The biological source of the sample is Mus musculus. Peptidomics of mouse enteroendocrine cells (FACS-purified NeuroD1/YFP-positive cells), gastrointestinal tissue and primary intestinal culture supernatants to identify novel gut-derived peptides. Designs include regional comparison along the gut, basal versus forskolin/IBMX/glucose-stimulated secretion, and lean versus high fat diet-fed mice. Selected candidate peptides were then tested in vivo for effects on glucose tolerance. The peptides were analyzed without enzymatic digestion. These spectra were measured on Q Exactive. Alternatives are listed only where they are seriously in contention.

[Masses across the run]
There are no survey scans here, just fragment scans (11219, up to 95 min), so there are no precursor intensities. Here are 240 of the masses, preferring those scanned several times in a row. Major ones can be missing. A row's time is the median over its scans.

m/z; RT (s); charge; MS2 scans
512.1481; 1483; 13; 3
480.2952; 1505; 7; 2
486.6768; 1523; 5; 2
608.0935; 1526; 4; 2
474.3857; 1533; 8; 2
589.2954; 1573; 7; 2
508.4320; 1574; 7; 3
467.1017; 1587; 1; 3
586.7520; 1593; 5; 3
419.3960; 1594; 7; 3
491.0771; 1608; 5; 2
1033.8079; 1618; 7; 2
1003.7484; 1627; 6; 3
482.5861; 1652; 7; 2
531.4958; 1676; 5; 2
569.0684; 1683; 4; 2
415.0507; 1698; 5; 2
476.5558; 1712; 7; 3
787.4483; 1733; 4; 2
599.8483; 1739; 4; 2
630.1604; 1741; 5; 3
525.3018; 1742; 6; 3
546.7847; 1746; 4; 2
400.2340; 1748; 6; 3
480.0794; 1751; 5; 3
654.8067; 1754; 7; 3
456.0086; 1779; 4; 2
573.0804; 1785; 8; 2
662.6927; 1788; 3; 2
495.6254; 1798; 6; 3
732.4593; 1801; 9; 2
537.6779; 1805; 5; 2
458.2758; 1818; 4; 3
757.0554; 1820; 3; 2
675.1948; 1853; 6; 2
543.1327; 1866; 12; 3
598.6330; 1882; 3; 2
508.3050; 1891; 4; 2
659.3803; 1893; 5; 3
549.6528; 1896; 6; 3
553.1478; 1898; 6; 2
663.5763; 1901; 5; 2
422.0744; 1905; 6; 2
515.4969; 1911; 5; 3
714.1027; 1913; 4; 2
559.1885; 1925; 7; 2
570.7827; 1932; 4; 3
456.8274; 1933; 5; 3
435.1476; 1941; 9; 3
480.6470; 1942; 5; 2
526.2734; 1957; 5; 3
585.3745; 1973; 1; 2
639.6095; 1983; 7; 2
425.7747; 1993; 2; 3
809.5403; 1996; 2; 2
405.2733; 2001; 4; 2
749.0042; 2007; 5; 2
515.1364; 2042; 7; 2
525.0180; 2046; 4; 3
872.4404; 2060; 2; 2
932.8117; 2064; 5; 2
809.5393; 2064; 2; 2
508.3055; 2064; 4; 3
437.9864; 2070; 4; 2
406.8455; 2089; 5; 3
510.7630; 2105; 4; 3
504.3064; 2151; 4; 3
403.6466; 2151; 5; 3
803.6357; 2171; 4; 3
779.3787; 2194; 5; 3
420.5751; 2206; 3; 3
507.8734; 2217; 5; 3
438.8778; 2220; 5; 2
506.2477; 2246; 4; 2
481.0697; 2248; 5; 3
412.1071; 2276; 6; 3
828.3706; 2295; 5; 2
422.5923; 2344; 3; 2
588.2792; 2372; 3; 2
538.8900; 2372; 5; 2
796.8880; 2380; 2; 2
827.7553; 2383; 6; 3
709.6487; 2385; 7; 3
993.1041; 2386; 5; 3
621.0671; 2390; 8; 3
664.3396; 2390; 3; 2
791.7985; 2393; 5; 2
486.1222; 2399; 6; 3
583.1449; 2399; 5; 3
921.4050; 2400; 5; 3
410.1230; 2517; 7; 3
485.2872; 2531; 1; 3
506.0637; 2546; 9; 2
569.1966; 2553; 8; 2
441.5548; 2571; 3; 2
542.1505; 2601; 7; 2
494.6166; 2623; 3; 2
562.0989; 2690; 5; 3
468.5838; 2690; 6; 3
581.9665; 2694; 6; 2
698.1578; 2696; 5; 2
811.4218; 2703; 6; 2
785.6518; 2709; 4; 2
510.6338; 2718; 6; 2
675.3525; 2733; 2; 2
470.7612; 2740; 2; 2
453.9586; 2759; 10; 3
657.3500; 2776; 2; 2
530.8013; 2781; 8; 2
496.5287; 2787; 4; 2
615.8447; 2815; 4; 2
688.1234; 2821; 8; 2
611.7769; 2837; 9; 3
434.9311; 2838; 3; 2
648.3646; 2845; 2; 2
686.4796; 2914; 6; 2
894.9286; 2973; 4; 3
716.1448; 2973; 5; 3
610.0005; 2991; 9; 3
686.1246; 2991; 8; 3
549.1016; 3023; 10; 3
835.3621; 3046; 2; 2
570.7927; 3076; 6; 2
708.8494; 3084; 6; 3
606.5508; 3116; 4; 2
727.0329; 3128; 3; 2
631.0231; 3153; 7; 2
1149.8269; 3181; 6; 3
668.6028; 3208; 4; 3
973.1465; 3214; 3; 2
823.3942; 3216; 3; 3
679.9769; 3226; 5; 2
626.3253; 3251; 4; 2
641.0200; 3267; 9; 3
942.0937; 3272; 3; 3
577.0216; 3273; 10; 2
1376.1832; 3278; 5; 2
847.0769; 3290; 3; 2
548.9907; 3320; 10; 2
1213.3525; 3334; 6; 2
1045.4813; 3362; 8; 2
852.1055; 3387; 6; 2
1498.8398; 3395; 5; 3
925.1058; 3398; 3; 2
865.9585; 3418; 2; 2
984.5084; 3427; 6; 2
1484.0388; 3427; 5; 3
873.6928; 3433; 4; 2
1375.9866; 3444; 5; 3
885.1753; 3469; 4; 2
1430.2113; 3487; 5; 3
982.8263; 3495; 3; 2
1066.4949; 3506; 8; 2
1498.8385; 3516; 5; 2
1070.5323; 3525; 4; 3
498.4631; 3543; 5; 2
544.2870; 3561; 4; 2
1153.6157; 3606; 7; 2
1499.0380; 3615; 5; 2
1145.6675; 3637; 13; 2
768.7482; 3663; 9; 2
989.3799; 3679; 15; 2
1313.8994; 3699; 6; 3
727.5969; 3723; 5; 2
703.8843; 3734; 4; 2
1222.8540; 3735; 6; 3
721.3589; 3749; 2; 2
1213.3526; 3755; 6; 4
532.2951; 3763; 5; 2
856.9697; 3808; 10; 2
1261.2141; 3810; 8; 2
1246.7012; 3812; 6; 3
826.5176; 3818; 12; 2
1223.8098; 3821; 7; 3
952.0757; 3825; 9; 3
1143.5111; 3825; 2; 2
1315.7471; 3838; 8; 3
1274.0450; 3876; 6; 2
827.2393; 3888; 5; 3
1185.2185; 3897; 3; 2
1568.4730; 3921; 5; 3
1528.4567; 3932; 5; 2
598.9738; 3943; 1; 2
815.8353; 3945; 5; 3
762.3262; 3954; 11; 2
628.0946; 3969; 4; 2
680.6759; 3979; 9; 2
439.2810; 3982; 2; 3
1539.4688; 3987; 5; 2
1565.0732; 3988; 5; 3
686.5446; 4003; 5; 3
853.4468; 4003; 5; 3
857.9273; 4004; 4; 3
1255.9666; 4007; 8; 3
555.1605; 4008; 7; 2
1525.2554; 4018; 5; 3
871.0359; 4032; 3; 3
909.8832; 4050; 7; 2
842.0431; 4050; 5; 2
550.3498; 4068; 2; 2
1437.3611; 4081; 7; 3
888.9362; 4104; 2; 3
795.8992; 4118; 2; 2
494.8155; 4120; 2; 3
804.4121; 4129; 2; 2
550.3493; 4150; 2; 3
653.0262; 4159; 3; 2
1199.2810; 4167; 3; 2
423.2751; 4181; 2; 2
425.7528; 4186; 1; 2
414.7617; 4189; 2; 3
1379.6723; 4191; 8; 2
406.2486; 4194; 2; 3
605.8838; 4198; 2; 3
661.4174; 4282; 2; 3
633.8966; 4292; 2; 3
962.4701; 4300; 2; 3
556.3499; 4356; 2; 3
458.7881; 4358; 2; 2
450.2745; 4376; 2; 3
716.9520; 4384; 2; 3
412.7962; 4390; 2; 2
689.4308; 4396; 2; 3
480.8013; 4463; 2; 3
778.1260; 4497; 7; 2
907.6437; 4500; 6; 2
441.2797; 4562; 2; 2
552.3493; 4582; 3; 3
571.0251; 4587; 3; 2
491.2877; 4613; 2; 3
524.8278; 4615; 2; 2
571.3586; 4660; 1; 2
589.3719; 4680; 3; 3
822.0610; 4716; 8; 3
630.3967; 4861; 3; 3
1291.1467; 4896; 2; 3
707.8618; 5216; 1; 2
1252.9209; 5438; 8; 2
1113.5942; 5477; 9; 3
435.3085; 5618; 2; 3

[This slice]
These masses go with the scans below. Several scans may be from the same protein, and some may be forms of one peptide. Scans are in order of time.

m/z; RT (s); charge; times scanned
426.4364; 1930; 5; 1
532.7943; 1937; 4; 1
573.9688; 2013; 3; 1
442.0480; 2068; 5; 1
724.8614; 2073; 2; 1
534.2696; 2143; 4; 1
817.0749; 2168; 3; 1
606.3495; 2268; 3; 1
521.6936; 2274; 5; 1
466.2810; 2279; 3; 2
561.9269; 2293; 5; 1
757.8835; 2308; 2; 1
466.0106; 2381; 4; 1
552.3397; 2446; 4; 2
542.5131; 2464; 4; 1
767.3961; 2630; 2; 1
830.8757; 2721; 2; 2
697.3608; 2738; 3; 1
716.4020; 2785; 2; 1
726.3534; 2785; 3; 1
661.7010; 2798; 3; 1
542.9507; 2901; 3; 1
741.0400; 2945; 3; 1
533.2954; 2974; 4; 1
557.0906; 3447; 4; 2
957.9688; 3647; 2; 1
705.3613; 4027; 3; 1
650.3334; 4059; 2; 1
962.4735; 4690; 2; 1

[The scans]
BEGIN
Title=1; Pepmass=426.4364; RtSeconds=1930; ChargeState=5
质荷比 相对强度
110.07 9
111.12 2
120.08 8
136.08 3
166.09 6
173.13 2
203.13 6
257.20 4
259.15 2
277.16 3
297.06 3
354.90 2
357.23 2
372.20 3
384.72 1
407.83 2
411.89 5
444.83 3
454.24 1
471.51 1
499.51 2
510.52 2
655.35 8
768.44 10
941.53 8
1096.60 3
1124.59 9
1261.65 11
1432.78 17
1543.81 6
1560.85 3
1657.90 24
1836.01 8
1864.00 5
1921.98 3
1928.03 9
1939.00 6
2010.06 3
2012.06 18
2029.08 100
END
Peptide matches:
- VTRNPQTARQAHLYRGIF 0.99
Protein: Pyruvate kinase PKM (Pkm, P52480)
Assignments: imm. H 110.07, imm. F 120.08, imm. Y 136.08, y(1) 166.09, a(2) 173.13, b(3) 357.23, internal TRN 372.20, y(6)++ 384.72, b(12)+++ 454.24, y(5) 655.35, y(6) 768.44, y(12) 1432.78, y(13)-NH3 1543.81, y(13) 1560.85, y(14) 1657.90, y(16) 1928.03, y(17)-NH3 2012.06, y(17) 2029.08

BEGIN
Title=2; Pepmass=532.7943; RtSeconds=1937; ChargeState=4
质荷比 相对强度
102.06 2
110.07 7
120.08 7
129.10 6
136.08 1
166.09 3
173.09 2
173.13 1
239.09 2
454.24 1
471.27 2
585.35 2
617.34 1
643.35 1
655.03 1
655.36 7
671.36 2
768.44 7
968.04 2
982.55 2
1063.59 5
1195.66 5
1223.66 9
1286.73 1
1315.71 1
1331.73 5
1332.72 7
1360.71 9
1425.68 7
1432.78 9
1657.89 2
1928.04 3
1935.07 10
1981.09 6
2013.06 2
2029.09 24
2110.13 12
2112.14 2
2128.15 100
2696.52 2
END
Same neutral mass as scan 1, in a different charge state and at about the same time. The peaks in common include scan 1's y(1), y(5), y(6), y(12), y(14), y(16) and y(17).
Peptide matches:
- VTRNPQTARQAHLYRGIF 0.99
Protein: Pyruvate kinase PKM (Pkm, P52480)
Assignments: imm. H 110.07, imm. F 120.08, imm. Y 136.08, y(1) 166.09, a(2) 173.13, b(4) 471.27, b(16)+++ 617.34, y(16)+++ 643.35, b(17)+++ 655.03, y(5) 655.36, y(6) 768.44, a(11) 1195.66, b(11) 1223.66, y(11) 1331.73, a(12) 1332.72, b(12) 1360.71, y(12) 1432.78, y(14) 1657.89, y(16) 1928.04, y(17) 2029.09, prec 2128.15

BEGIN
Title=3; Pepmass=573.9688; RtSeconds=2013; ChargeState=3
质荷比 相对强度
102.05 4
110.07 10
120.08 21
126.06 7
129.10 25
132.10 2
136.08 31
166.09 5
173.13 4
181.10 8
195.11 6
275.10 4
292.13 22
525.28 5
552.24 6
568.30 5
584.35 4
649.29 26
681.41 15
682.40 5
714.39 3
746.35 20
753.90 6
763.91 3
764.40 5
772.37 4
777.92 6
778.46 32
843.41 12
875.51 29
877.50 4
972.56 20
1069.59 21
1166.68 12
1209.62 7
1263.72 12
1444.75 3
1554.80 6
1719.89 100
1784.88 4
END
Peptide matches:
- FQRPENALKRANEF 0.90
Protein: Eukaryotic translation initiation factor 3 subunit A (Eif3a, P23116)
Assignments: imm. E 102.05, imm. F 120.08, y(1) 166.09, prec-NH3+++ 568.30, y(6) 764.40, b(6) 772.37, b(13)++ 777.92, b(7) 843.41, y(7) 877.50, y(12) 1444.75, b(13) 1554.80, prec 1719.89

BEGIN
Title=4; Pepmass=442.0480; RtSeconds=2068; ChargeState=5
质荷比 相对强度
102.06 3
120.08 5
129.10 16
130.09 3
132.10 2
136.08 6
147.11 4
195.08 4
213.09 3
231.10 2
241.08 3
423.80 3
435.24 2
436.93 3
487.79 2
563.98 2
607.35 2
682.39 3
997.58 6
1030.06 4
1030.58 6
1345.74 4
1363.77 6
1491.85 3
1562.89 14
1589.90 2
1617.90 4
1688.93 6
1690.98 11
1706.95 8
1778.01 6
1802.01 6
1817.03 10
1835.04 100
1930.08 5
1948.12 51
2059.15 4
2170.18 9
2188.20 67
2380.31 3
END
Peptide matches:
- EELGSKAKFAGRSFRNPLAK 0.90
Protein: Alpha-enolase (Eno1, P17182)
Assignments: a(1) 102.06, imm. F 120.08, y(1)-H2O 129.10, y(1)-NH3 130.09, y(1) 147.11, a(2) 231.10, b(2)-H2O 241.08, y(12)++ 682.39, y(19)-NH3++ 1030.58, y(12)-H2O 1345.74, y(13) 1491.85, y(14) 1562.89, y(15) 1690.98, y(16) 1778.01, y(17)-H2O 1817.03, y(17) 1835.04, y(18) 1948.12, y(19)-H2O 2059.15

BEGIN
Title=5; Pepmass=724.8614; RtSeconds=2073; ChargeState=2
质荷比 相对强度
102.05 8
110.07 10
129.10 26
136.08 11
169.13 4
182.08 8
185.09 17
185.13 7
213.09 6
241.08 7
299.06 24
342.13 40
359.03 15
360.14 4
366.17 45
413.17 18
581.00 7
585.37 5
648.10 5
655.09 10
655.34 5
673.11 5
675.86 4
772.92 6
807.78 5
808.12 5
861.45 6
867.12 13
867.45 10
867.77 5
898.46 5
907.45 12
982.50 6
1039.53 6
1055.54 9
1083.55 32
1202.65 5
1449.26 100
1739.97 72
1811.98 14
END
Peptide matches:
- IANDQGNRITPSY 0.90
Protein: Endoplasmic reticulum chaperone BiP (Hspa5, P20029)
Assignments: imm. Y 136.08, y(1) 182.08, b(2) 185.13, y(3) 366.17, y(8) 907.45, b(9) 982.50, b(10) 1083.55

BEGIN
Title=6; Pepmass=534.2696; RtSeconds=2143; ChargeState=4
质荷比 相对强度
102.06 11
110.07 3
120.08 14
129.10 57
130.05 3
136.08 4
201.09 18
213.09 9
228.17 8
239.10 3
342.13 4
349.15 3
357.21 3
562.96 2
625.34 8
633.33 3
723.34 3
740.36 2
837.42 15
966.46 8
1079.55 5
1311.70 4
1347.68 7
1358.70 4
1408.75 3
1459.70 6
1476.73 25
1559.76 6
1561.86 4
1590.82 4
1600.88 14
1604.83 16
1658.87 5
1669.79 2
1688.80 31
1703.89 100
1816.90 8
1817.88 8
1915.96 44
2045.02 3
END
Peptide matches:
- VKEFFNGKEPSRGINPDEA 0.90
Protein: Endoplasmic reticulum chaperone BiP (Hspa5, P20029)
Assignments: imm. E 102.06, imm. F 120.08, y(2)-H2O 201.09, internal PD 213.09, b(2) 228.17, internal PDE 342.13, b(3) 357.21, internal PSRGIN 625.34, b(9) 1079.55, b(13) 1476.73, b(15) 1703.89, b(17) 1915.96, b(18) 2045.02

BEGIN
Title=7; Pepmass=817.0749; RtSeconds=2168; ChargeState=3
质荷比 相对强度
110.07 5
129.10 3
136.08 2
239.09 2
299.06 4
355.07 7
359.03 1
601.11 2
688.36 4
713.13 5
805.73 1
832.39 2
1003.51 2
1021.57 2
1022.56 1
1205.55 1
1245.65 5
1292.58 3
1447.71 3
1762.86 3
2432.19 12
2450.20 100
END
Peptide matches: unknown

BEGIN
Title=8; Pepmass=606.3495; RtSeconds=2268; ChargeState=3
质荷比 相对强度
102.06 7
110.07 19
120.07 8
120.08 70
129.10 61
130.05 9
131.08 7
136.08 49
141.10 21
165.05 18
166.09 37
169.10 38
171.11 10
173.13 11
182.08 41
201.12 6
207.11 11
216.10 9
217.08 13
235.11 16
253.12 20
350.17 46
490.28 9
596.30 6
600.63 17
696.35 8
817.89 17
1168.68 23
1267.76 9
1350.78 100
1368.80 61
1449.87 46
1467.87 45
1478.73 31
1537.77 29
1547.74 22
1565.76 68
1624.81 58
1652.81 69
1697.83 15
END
Peptide matches:
- AYLGKKVTHAVVTVPAY 0.90
Protein: Endoplasmic reticulum chaperone BiP (Hspa5, P20029)
Assignments: imm. H 110.07, imm. Y 136.08, internal PA-CO 141.10, internal PA 169.10, internal LG 171.11, internal VT-CO 173.13, y(1) 182.08, internal VT 201.12, a(2) 207.11, b(2) 235.11, y(2) 253.12, y(3) 350.17, b(11) 1168.68, b(12) 1267.76, b(13)-H2O 1350.78, b(13) 1368.80, b(14)-H2O 1449.87, b(14) 1467.87

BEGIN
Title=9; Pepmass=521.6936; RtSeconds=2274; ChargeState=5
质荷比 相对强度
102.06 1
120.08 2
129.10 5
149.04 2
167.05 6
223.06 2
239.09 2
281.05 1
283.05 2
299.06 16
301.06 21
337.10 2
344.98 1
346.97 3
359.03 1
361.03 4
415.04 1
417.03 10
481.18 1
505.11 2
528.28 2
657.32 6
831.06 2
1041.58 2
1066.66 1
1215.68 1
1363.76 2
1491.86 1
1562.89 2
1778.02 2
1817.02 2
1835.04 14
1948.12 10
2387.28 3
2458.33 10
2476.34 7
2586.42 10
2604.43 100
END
Compared with scan 4, the neutral mass is about 398.23 Da heavier. Shared peaks include scan 4's y(13), y(14), y(16), y(17) and y(18).
Peptide matches:
- RIEEELGSKAKFAGRSFRNPLAK 0.90
Protein: Alpha-enolase (Eno1, P17182)
Assignments: imm. E 102.06, imm. F 120.08, y(1)-H2O 129.10, b(4) 528.28, b(5) 657.32, y(12) 1363.76, y(13) 1491.86, y(14) 1562.89, y(16) 1778.02, y(17)-H2O 1817.02, y(17) 1835.04, y(18) 1948.12, b(21) 2387.28, b(22) 2458.33, prec 2604.43

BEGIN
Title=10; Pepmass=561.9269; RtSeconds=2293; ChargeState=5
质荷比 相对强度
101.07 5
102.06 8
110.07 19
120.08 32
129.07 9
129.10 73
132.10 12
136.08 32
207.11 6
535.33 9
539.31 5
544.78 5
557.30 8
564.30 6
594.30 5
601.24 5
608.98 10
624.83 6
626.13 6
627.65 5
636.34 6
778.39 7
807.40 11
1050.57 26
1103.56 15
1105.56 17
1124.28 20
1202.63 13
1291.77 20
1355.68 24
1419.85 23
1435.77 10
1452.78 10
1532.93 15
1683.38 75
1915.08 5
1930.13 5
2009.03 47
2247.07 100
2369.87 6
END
Peptide matches:
- LATRVRTHDLKKIAPYVAHNFNKL 0.90
Protein: Pyruvate carboxylase, mitochondrial (Pc, Q05920)
Assignments: imm. H 110.07, imm. F 120.08, y(1) 132.10, imm. Y 136.08, b(14)+++ 535.33, y(23)^5 539.31, y(9)-NH3++ 544.78, b(9) 1050.57, y(10) 1202.63, b(11) 1291.77, b(12) 1419.85, b(13) 1532.93

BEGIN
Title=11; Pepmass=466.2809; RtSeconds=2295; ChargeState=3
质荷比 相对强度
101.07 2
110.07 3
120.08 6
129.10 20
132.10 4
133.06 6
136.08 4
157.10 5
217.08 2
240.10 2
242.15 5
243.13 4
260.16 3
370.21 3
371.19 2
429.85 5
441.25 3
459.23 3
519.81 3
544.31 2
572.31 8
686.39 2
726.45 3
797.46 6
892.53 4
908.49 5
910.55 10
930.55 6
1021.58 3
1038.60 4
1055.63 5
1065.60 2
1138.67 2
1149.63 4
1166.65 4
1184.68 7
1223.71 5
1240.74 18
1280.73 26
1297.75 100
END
Peptide matches:
- VGGSTRIPKIQQL 0.90
Protein: Endoplasmic reticulum chaperone BiP (Hspa5, P20029)
Assignments: imm. Q 101.07, a(2) 129.10, y(1) 132.10, b(2) 157.10, y(2)-H2O 242.15, y(2)-NH3 243.13, y(2) 260.16, y(3)-H2O 370.21, y(3)-NH3 371.19, y(6) 726.45, y(11)-NH3 1223.71, y(11) 1240.74, y(12)-NH3 1280.73, y(12) 1297.75

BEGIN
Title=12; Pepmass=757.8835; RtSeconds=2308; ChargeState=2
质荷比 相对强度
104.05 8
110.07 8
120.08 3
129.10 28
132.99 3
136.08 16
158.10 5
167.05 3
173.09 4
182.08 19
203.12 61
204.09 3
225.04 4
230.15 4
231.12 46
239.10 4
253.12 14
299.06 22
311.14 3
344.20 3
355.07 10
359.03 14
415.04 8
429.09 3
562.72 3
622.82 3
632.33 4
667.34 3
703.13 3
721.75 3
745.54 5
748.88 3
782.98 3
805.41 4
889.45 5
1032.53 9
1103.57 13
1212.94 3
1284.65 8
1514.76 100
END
Peptide matches:
- MVLTKMKETAEAY 0.90
Protein: Endoplasmic reticulum chaperone BiP (Hspa5, P20029)
Assignments: imm. M 104.05, imm. Y 136.08, y(1) 182.08, a(2) 203.12, b(2) 231.12, y(2) 253.12, b(3) 344.20, b(11)-H2O++ 622.82, b(12)++ 667.34, prec-H2O++ 748.88, y(11) 1284.65, prec 1514.76

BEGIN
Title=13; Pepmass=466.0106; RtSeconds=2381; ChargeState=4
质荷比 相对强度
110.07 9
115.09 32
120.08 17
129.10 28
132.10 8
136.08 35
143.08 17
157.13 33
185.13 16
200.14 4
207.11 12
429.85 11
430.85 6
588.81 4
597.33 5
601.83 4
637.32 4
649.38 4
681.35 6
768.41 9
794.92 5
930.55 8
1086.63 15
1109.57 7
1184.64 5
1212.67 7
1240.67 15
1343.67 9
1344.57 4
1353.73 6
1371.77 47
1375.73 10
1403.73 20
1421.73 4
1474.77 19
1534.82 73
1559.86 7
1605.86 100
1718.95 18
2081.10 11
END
Peptide matches:
- AAIAYGLDKREGEKNIL 0.90
Protein: Endoplasmic reticulum chaperone BiP (Hspa5, P20029)
Assignments: a(2) 115.09, y(1) 132.10, imm. Y 136.08, b(2) 143.08, internal AI-CO 157.13, internal AI 185.13, y(16)+++ 597.33, y(14)-NH3++ 794.92, y(9) 1086.63, y(10)-NH3 1184.64, y(12)-H2O 1353.73, y(12) 1371.77, y(13) 1534.82, y(14) 1605.86, y(15) 1718.95

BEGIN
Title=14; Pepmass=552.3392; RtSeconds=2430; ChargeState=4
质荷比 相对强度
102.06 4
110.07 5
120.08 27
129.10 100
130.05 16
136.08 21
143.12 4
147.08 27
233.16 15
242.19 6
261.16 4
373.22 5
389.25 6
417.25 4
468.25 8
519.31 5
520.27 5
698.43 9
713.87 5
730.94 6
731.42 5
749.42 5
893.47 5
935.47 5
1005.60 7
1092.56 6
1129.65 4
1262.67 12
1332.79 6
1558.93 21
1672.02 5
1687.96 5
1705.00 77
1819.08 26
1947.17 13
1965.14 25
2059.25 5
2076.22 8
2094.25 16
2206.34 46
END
Peptide matches:
- IKFLPFKVVEKKTKPYIQ 0.99
Protein: Endoplasmic reticulum chaperone BiP (Hspa5, P20029)
Assignments: imm. E 102.06, imm. F 120.08, y(1)-NH3 130.05, imm. Y 136.08, y(1) 147.08, internal FL-CO 233.16, b(2) 242.19, internal FL 261.16, internal PFK 373.22, b(3) 389.25, y(4) 520.27, y(17)+++ 698.43, y(12)++ 730.94, y(6) 749.42, y(8) 1005.60, y(11) 1332.79, y(14)-NH3 1687.96, y(14) 1705.00, b(16) 1947.17, y(16) 1965.14, y(17)-NH3 2076.22, prec 2206.34

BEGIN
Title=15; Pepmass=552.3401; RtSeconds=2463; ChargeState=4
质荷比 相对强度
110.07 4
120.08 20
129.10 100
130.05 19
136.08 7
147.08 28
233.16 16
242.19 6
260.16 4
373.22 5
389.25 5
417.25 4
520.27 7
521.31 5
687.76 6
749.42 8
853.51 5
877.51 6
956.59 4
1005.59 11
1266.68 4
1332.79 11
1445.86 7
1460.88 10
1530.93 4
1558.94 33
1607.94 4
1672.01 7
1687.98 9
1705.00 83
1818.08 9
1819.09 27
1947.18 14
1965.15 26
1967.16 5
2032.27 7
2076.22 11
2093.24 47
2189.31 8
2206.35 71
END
The same precursor as scan 14. The peaks in common include that scan's b(2), b(3), b(16), y(1), y(6), y(11), y(14) and y(16).
Peptide matches:
- IKFLPFKVVEKKTKPYIQ 0.99
Protein: Endoplasmic reticulum chaperone BiP (Hspa5, P20029)
Assignments: imm. F 120.08, y(1)-NH3 130.05, imm. Y 136.08, y(1) 147.08, b(2) 242.19, y(2) 260.16, internal PFK 373.22, b(3) 389.25, y(6) 749.42, y(7) 877.51, b(8)-NH3 956.59, y(11) 1332.79, y(12) 1460.88, y(13) 1607.94, y(14)-NH3 1687.98, y(14) 1705.00, y(15) 1818.08, b(16) 1947.18, y(16) 1965.15, y(17)-NH3 2076.22, y(17) 2093.24

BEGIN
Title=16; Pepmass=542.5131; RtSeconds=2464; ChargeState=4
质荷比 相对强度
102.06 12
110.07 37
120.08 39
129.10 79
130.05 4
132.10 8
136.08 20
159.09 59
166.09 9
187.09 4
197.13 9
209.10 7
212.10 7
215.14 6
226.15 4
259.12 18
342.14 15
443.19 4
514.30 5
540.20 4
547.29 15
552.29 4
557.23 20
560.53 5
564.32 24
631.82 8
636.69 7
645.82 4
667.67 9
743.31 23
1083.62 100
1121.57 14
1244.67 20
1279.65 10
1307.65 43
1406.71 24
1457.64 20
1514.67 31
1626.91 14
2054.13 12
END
Peptide matches:
- ELKPNAGSDRAWVWNTHAD 0.90
Protein: Ran-specific GTPase-activating protein (Ranbp1, P34022)
Assignments: a(1) 102.06, imm. H 110.07, imm. W 159.09, internal HA 209.10, internal PN 212.10, a(2) 215.14, internal KP 226.15, y(3) 342.14, y(4) 443.19, y(5)-NH3 540.20, y(5) 557.23, b(5)-H2O 564.32, y(6) 743.31, b(11)-H2O 1121.57, b(12)-H2O 1307.65, b(13)-H2O 1406.71, y(12) 1457.64, y(13) 1514.67

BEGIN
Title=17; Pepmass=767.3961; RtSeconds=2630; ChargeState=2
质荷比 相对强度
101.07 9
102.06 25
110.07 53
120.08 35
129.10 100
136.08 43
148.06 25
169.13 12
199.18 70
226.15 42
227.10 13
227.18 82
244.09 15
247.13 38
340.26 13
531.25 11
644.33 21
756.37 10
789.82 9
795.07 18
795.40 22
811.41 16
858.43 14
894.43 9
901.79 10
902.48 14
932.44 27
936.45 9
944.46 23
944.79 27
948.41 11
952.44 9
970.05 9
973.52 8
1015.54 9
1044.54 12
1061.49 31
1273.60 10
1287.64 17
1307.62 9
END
Peptide matches:
- IIIAKMDSTANEVE 0.90
Protein: Protein disulfide-isomerase (P4hb, P09103)
Assignments: imm. E 102.06, y(1) 148.06, a(2) 199.18, b(2) 227.18, y(2) 247.13, b(3) 340.26, b(12)++ 644.33, y(12) 1307.62

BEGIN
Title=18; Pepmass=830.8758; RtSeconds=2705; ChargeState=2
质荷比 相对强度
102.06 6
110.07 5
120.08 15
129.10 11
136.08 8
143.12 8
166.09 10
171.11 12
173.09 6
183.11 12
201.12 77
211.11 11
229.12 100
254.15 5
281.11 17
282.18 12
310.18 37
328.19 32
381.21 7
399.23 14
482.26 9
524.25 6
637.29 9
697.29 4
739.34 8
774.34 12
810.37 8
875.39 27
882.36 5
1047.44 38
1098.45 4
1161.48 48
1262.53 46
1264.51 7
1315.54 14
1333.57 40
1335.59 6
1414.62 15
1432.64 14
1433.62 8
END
Peptide matches:
- EVVATNGDTHLGGEDF 0.99
Protein: Endoplasmic reticulum chaperone BiP (Hspa5, P20029)
Assignments: a(1) 102.06, imm. H 110.07, imm. F 120.08, internal VA-CO 143.12, y(1) 166.09, internal VA 171.11, internal AT 173.09, a(2) 201.12, b(2)-H2O 211.11, b(2) 229.12, y(2) 281.11, b(3)-H2O 310.18, b(3) 328.19, b(4)-H2O 381.21, b(4) 399.23, b(5)-H2O 482.26, y(6) 637.29, b(15)-H2O++ 739.34, y(7) 774.34, y(8) 875.39, y(10) 1047.44, y(11) 1161.48, y(12) 1262.53, y(13) 1333.57, y(14)-H2O 1414.62, y(14) 1432.64

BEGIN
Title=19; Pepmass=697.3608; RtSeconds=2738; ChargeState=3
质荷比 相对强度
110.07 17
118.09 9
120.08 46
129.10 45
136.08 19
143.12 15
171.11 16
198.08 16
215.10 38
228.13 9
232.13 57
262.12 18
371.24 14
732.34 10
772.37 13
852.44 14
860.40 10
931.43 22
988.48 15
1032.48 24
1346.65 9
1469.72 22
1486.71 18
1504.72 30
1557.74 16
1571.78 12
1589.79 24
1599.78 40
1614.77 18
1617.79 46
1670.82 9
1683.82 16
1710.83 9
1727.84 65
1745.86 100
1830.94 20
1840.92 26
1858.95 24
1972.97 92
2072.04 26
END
Peptide matches:
- FNDAQRQATKDAGTIAGLNV 0.99
Protein: Endoplasmic reticulum chaperone BiP (Hspa5, P20029)
Assignments: y(1) 118.09, imm. F 120.08, internal GL-CO 143.12, internal GL 171.11, y(2)-NH3 215.10, internal LN 228.13, y(2) 232.13, b(2) 262.12, b(6) 732.34, b(7) 860.40, b(8) 931.43, b(9) 1032.48, b(12) 1346.65, b(14)-H2O 1486.71, b(14) 1504.72, b(15)-H2O 1599.78, b(15) 1617.79, b(16)-H2O 1670.82, b(17)-H2O 1727.84, b(17) 1745.86, a(18) 1830.94, b(18)-H2O 1840.92, b(18) 1858.95, b(19) 1972.97

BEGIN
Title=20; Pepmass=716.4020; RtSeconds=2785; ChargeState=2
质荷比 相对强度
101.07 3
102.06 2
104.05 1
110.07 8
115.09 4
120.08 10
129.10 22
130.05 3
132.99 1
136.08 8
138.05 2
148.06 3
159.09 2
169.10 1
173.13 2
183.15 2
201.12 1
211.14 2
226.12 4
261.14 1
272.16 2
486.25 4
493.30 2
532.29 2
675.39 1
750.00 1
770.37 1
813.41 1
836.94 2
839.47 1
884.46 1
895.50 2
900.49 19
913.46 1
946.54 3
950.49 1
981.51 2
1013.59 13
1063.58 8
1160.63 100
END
Peptide matches:
- TGIPPAPRGVPQIE 0.90
Protein: Endoplasmic reticulum chaperone BiP (Hspa5, P20029) (or a close relative)
Assignments: imm. Q 101.07, imm. E 102.06, y(1)-H2O 130.05, y(1) 148.06, internal PA 169.10, internal IP-CO 183.15, internal IP 211.14, internal PQ 226.12, y(2) 261.14, b(3) 272.16, y(4) 486.25, y(10)++ 532.29, y(8) 895.50, b(10) 946.54, y(10) 1063.58, y(11) 1160.63

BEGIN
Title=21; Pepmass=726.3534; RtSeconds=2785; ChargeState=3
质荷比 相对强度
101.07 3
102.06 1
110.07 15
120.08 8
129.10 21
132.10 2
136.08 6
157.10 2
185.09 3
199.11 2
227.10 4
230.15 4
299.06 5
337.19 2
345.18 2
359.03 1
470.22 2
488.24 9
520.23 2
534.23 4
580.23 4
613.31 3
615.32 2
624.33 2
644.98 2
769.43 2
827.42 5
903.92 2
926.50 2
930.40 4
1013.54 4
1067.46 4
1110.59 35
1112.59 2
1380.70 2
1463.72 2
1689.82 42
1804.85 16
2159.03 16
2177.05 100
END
Peptide matches:
- [Acetyl]-TTKDPESEHPSVTLFRQY 0.90
Protein: Aminoacylase-1 (Acy1, Q99JW2)
Assignments: imm. Q 101.07, imm. E 102.06, imm. H 110.07, imm. F 120.08, imm. Y 136.08, internal PS-CO 157.10, internal PS 185.09, b(2)-H2O 227.10, internal TK 230.15, internal TKD 345.18, b(4)-H2O 470.22, b(4) 488.24, b(9)++ 534.23, internal PESEH 580.23, y(4) 613.31, y(10)-H2O++ 615.32, y(10)++ 624.33, y(16)+++ 644.98, y(7) 926.50, b(8) 930.40, y(8) 1013.54, b(9) 1067.46, y(9) 1110.59, y(12) 1463.72, y(14) 1689.82, y(15) 1804.85, prec 2177.05

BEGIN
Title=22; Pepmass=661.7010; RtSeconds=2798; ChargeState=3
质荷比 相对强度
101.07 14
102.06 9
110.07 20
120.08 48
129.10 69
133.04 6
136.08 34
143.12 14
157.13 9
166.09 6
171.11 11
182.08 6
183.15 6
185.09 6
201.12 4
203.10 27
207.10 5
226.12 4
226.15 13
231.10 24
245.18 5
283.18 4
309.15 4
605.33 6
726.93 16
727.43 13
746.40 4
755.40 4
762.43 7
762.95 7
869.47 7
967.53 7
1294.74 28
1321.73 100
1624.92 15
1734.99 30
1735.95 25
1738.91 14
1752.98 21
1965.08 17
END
Peptide matches:
- TEQTAPKIFGGEIKTHIL 0.90
Protein: Protein disulfide-isomerase (P4hb, P09103)
Assignments: imm. Q 101.07, imm. E 102.06, imm. H 110.07, imm. F 120.08, a(2) 203.10, b(2) 231.10, y(2) 245.18, y(13)++ 726.93, y(14)++ 762.43, b(8) 869.47, y(15) 1624.92, y(16)-H2O 1734.99, y(16)-NH3 1735.95, b(16) 1738.91, y(16) 1752.98

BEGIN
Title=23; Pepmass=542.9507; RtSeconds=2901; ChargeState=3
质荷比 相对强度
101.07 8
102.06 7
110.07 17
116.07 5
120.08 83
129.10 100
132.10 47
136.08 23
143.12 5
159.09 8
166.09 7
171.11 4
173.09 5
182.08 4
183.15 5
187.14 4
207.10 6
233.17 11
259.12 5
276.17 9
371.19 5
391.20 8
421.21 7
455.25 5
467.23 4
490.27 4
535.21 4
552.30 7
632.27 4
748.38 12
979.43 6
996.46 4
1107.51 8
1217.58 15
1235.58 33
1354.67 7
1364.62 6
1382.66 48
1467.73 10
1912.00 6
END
Peptide matches:
- FKDVESDSAKQFLL 0.98
Protein: Protein disulfide-isomerase (P4hb, P09103)
Assignments: imm. Q 101.07, imm. E 102.06, imm. F 120.08, y(1) 132.10, b(2) 276.17, b(3) 391.20, b(4) 490.27, b(13)++ 748.38, b(9) 979.43, b(11)-H2O 1217.58, b(11) 1235.58, a(12) 1354.67, b(12) 1382.66

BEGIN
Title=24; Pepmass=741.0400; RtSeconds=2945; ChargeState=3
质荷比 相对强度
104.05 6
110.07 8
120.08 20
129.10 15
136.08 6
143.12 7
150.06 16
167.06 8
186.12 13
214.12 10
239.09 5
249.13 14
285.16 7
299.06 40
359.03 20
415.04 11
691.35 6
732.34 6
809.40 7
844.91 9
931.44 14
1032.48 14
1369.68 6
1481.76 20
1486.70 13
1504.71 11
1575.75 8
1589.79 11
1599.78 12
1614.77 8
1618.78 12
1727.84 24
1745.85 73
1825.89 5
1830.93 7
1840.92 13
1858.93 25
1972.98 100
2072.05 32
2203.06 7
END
Relative to scan 19, this peptide measures about 131.04 Da heavier. Recurring here: that scan's b(6), b(8), b(9), b(14), b(17), b(18) and b(19). Shifted by that mass: scan 19's y(1) to 249.13 (y(2) here).
Peptide matches:
- FNDAQRQATKDAGTIAGLNVM 0.99
Protein: Endoplasmic reticulum chaperone BiP (Hspa5, P20029)
Assignments: imm. M 104.05, imm. F 120.08, y(1) 150.06, internal NV-CO 186.12, internal NV 214.12, y(2) 249.13, internal GLN 285.16, b(6) 732.34, b(15)++ 809.40, b(16)++ 844.91, b(8) 931.44, b(9) 1032.48, b(14)-H2O 1486.70, b(14) 1504.71, b(15)-H2O 1599.78, b(17)-H2O 1727.84, b(17) 1745.85, a(18) 1830.93, b(18)-H2O 1840.92, b(18) 1858.93, b(19) 1972.98, b(20) 2072.05

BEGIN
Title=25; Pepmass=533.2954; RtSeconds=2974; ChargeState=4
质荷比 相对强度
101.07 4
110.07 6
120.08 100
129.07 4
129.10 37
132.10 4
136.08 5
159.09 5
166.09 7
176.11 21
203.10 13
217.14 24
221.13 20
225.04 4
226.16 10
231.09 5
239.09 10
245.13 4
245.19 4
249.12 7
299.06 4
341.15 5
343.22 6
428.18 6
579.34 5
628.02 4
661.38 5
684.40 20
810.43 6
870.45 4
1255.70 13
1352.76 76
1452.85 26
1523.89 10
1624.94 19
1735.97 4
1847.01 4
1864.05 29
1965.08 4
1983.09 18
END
Peptide matches:
- FTEQTAPKIFGGEIKTHIL 0.90
Protein: Protein disulfide-isomerase (P4hb, P09103)
Assignments: imm. Q 101.07, imm. H 110.07, imm. F 120.08, y(1) 132.10, a(2) 221.13, internal PK 226.16, y(2) 245.19, b(2) 249.12, y(17)+++ 628.02, y(13) 1452.85, y(14) 1523.89, y(15) 1624.94, y(16)-NH3 1735.97, y(17)-H2O 1864.05, y(18)-H2O 1965.08, y(18) 1983.09

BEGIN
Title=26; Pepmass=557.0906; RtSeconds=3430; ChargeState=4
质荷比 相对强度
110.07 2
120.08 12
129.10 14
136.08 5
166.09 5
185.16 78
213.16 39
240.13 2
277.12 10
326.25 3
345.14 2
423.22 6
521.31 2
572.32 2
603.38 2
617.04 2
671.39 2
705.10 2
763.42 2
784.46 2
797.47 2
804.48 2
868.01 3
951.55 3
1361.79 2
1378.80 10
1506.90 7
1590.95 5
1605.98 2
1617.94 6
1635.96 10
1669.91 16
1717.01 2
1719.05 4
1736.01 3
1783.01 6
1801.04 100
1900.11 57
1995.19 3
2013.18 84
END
Peptide matches:
- IVLVGGSTRIPKIQQLVKEF 0.90
Protein: Endoplasmic reticulum chaperone BiP (Hspa5, P20029)
Assignments: imm. F 120.08, y(1) 166.09, a(2) 185.16, b(2) 213.16, y(2)-H2O 277.12, b(3) 326.25, y(3) 423.22, b(15) 1590.95, y(16)-H2O 1783.01, y(16) 1801.04, y(17) 1900.11, y(18)-H2O 1995.19, y(18) 2013.18

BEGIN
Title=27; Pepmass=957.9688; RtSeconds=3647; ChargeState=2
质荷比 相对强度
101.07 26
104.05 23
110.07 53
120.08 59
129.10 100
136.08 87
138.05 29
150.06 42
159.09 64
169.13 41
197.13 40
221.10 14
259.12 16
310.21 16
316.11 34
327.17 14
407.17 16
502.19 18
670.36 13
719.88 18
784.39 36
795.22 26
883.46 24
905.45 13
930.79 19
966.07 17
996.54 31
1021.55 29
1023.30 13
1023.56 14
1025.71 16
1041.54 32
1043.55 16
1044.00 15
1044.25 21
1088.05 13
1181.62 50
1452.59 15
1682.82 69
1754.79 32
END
Peptide matches:
- PVLC[Carbamidomethyl]KDAVLNAWAEDVD 0.99
Protein: Pyruvate kinase PKM (Pkm, P52480)
Assignments: imm. W 159.09, a(2) 169.13, b(2) 197.13, b(3) 310.21, internal AED 316.11, internal WAED 502.19, b(13)++ 719.88, b(7) 784.39, b(8) 883.46, b(9) 996.54, b(11) 1181.62, b(15) 1682.82

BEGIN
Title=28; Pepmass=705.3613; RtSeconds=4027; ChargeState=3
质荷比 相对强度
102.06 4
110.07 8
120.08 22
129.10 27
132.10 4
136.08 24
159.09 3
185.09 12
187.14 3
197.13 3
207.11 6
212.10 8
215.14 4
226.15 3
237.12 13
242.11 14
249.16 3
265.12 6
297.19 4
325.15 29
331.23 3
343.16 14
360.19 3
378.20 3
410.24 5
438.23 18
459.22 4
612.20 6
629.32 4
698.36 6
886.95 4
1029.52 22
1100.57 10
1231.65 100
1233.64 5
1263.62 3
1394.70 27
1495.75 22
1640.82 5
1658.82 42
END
Peptide matches:
- [Acetyl]-AAGTLYTYPENWRAFKAL 0.99
Protein: Elongation factor 1-gamma (Eef1g, Q9D8N0)
Assignments: imm. E 102.06, imm. F 120.08, y(1) 132.10, imm. Y 136.08, imm. W 159.09, b(2) 185.09, internal TL-CO 187.14, internal TL-H2O 197.13, internal TL 215.14, internal YT-CO 237.12, b(3) 242.11, internal YT 265.12, b(4)-H2O 325.15, y(3) 331.23, b(4) 343.16, internal TLY-H2O 360.19, internal TLY 378.20, b(5)-H2O 438.23, y(10) 1231.65, y(11) 1394.70, y(12) 1495.75, y(13)-H2O 1640.82, y(13) 1658.82

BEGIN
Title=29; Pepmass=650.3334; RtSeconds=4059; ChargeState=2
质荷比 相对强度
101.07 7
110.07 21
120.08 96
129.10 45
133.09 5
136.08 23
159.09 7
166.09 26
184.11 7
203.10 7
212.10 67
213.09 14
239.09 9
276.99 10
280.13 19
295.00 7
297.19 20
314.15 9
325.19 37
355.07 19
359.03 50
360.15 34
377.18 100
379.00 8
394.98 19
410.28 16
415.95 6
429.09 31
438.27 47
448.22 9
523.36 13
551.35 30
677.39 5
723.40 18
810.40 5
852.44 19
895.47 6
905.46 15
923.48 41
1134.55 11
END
Peptide matches:
- PGGLLLGDEAPNF 0.99
Protein: Peroxiredoxin-6 (Prdx6, O08709)
Assignments: imm. F 120.08, y(1) 166.09, a(3) 184.11, b(3) 212.10, y(2) 280.13, a(4) 297.19, b(4) 325.19, y(3)-NH3 360.15, y(3) 377.18, a(5) 410.28, b(5) 438.27, y(4) 448.22, a(6) 523.36, b(6) 551.35, b(8) 723.40, b(9) 852.44, b(10)-H2O 905.46, b(10) 923.48

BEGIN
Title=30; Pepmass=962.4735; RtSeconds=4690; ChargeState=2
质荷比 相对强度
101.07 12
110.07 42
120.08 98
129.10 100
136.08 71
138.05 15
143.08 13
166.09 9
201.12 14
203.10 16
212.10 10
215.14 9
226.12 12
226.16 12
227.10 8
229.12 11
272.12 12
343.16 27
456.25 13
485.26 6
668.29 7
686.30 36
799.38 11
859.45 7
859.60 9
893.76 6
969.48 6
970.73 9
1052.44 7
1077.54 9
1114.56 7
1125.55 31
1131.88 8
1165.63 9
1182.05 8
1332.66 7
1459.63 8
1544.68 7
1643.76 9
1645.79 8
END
Peptide matches:
- AAEAIDDIPFGITSNSGVF 0.90
Protein: Protein disulfide-isomerase (P4hb, P09103)
Assignments: imm. F 120.08, b(2) 143.08, y(1) 166.09, b(3) 272.12, b(4) 343.16, b(5) 456.25, b(7)-H2O 668.29, b(7) 686.30, b(8) 799.38, y(11) 1125.55

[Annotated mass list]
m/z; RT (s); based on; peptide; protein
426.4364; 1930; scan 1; VTRNPQTARQAHLYRGIF; Pkm
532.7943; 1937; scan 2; VTRNPQTARQAHLYRGIF; Pkm
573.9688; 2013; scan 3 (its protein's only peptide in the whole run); FQRPENALKRANEF; Eif3a (rests on one peptide)
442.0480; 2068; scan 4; EELGSKAKFAGRSFRNPLAK; Eno1
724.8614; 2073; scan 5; IANDQGNRITPSY; Hspa5
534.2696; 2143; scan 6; VKEFFNGKEPSRGINPDEA; Hspa5
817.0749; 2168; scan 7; unassigned; -
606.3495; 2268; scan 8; AYLGKKVTHAVVTVPAY; Hspa5
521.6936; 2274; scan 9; RIEEELGSKAKFAGRSFRNPLAK; Eno1
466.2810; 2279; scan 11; VGGSTRIPKIQQL; Hspa5
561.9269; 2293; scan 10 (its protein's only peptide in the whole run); LATRVRTHDLKKIAPYVAHNFNKL; Pc (rests on one peptide)
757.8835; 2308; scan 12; MVLTKMKETAEAY; Hspa5
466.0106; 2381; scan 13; AAIAYGLDKREGEKNIL; Hspa5
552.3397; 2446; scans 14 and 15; IKFLPFKVVEKKTKPYIQ; Hspa5
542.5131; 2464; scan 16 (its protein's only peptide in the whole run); ELKPNAGSDRAWVWNTHAD; Ranbp1 (rests on one peptide)
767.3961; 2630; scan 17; IIIAKMDSTANEVE; P4hb
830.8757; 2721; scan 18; EVVATNGDTHLGGEDF; Hspa5
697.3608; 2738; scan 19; FNDAQRQATKDAGTIAGLNV; Hspa5
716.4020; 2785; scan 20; TGIPPAPRGVPQIE; Hspa5 (or a close relative)
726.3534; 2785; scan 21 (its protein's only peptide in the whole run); [Acetyl]-TTKDPESEHPSVTLFRQY; Acy1 (rests on one peptide)
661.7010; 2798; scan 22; TEQTAPKIFGGEIKTHIL; P4hb
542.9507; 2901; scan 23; FKDVESDSAKQFLL; P4hb
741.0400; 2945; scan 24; FNDAQRQATKDAGTIAGLNVM; Hspa5
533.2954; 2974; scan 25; FTEQTAPKIFGGEIKTHIL; P4hb
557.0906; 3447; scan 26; IVLVGGSTRIPKIQQLVKEF; Hspa5
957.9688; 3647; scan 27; PVLC[Carbamidomethyl]KDAVLNAWAEDVD; Pkm
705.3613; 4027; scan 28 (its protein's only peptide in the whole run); [Acetyl]-AAGTLYTYPENWRAFKAL; Eef1g (rests on one peptide)
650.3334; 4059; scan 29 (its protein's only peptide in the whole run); PGGLLLGDEAPNF; Prdx6 (rests on one peptide)
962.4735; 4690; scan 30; AAEAIDDIPFGITSNSGVF; P4hb

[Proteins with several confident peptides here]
- Scans 1, 2 and 27: 2 peptides of Pyruvate kinase PKM (Pkm, P52480). These scans cover residues 453-487 of its 531 residues.
- Scans 4 and 9: 2 peptides of Alpha-enolase (Eno1, P17182). These scans cover residues 412-434 of its 434 residues.
- Scans 5, 6, 8, 11, 12, 13, 14, 15, 18, 19, 20, 24 and 26: 12 peptides of Endoplasmic reticulum chaperone BiP (Hspa5, P20029). These scans cover residues 54-66, 113-130, 149-197, 206-222, 244-259, 360-394 and 486-499 of its 655 residues. 1 of the peptides could also come from a close relative.
- Scans 17, 22, 23, 25 and 30: 5 peptides of Protein disulfide-isomerase (P4hb, P09103). These scans cover residues 163-195, 242-260 and 422-435 of its 509 residues.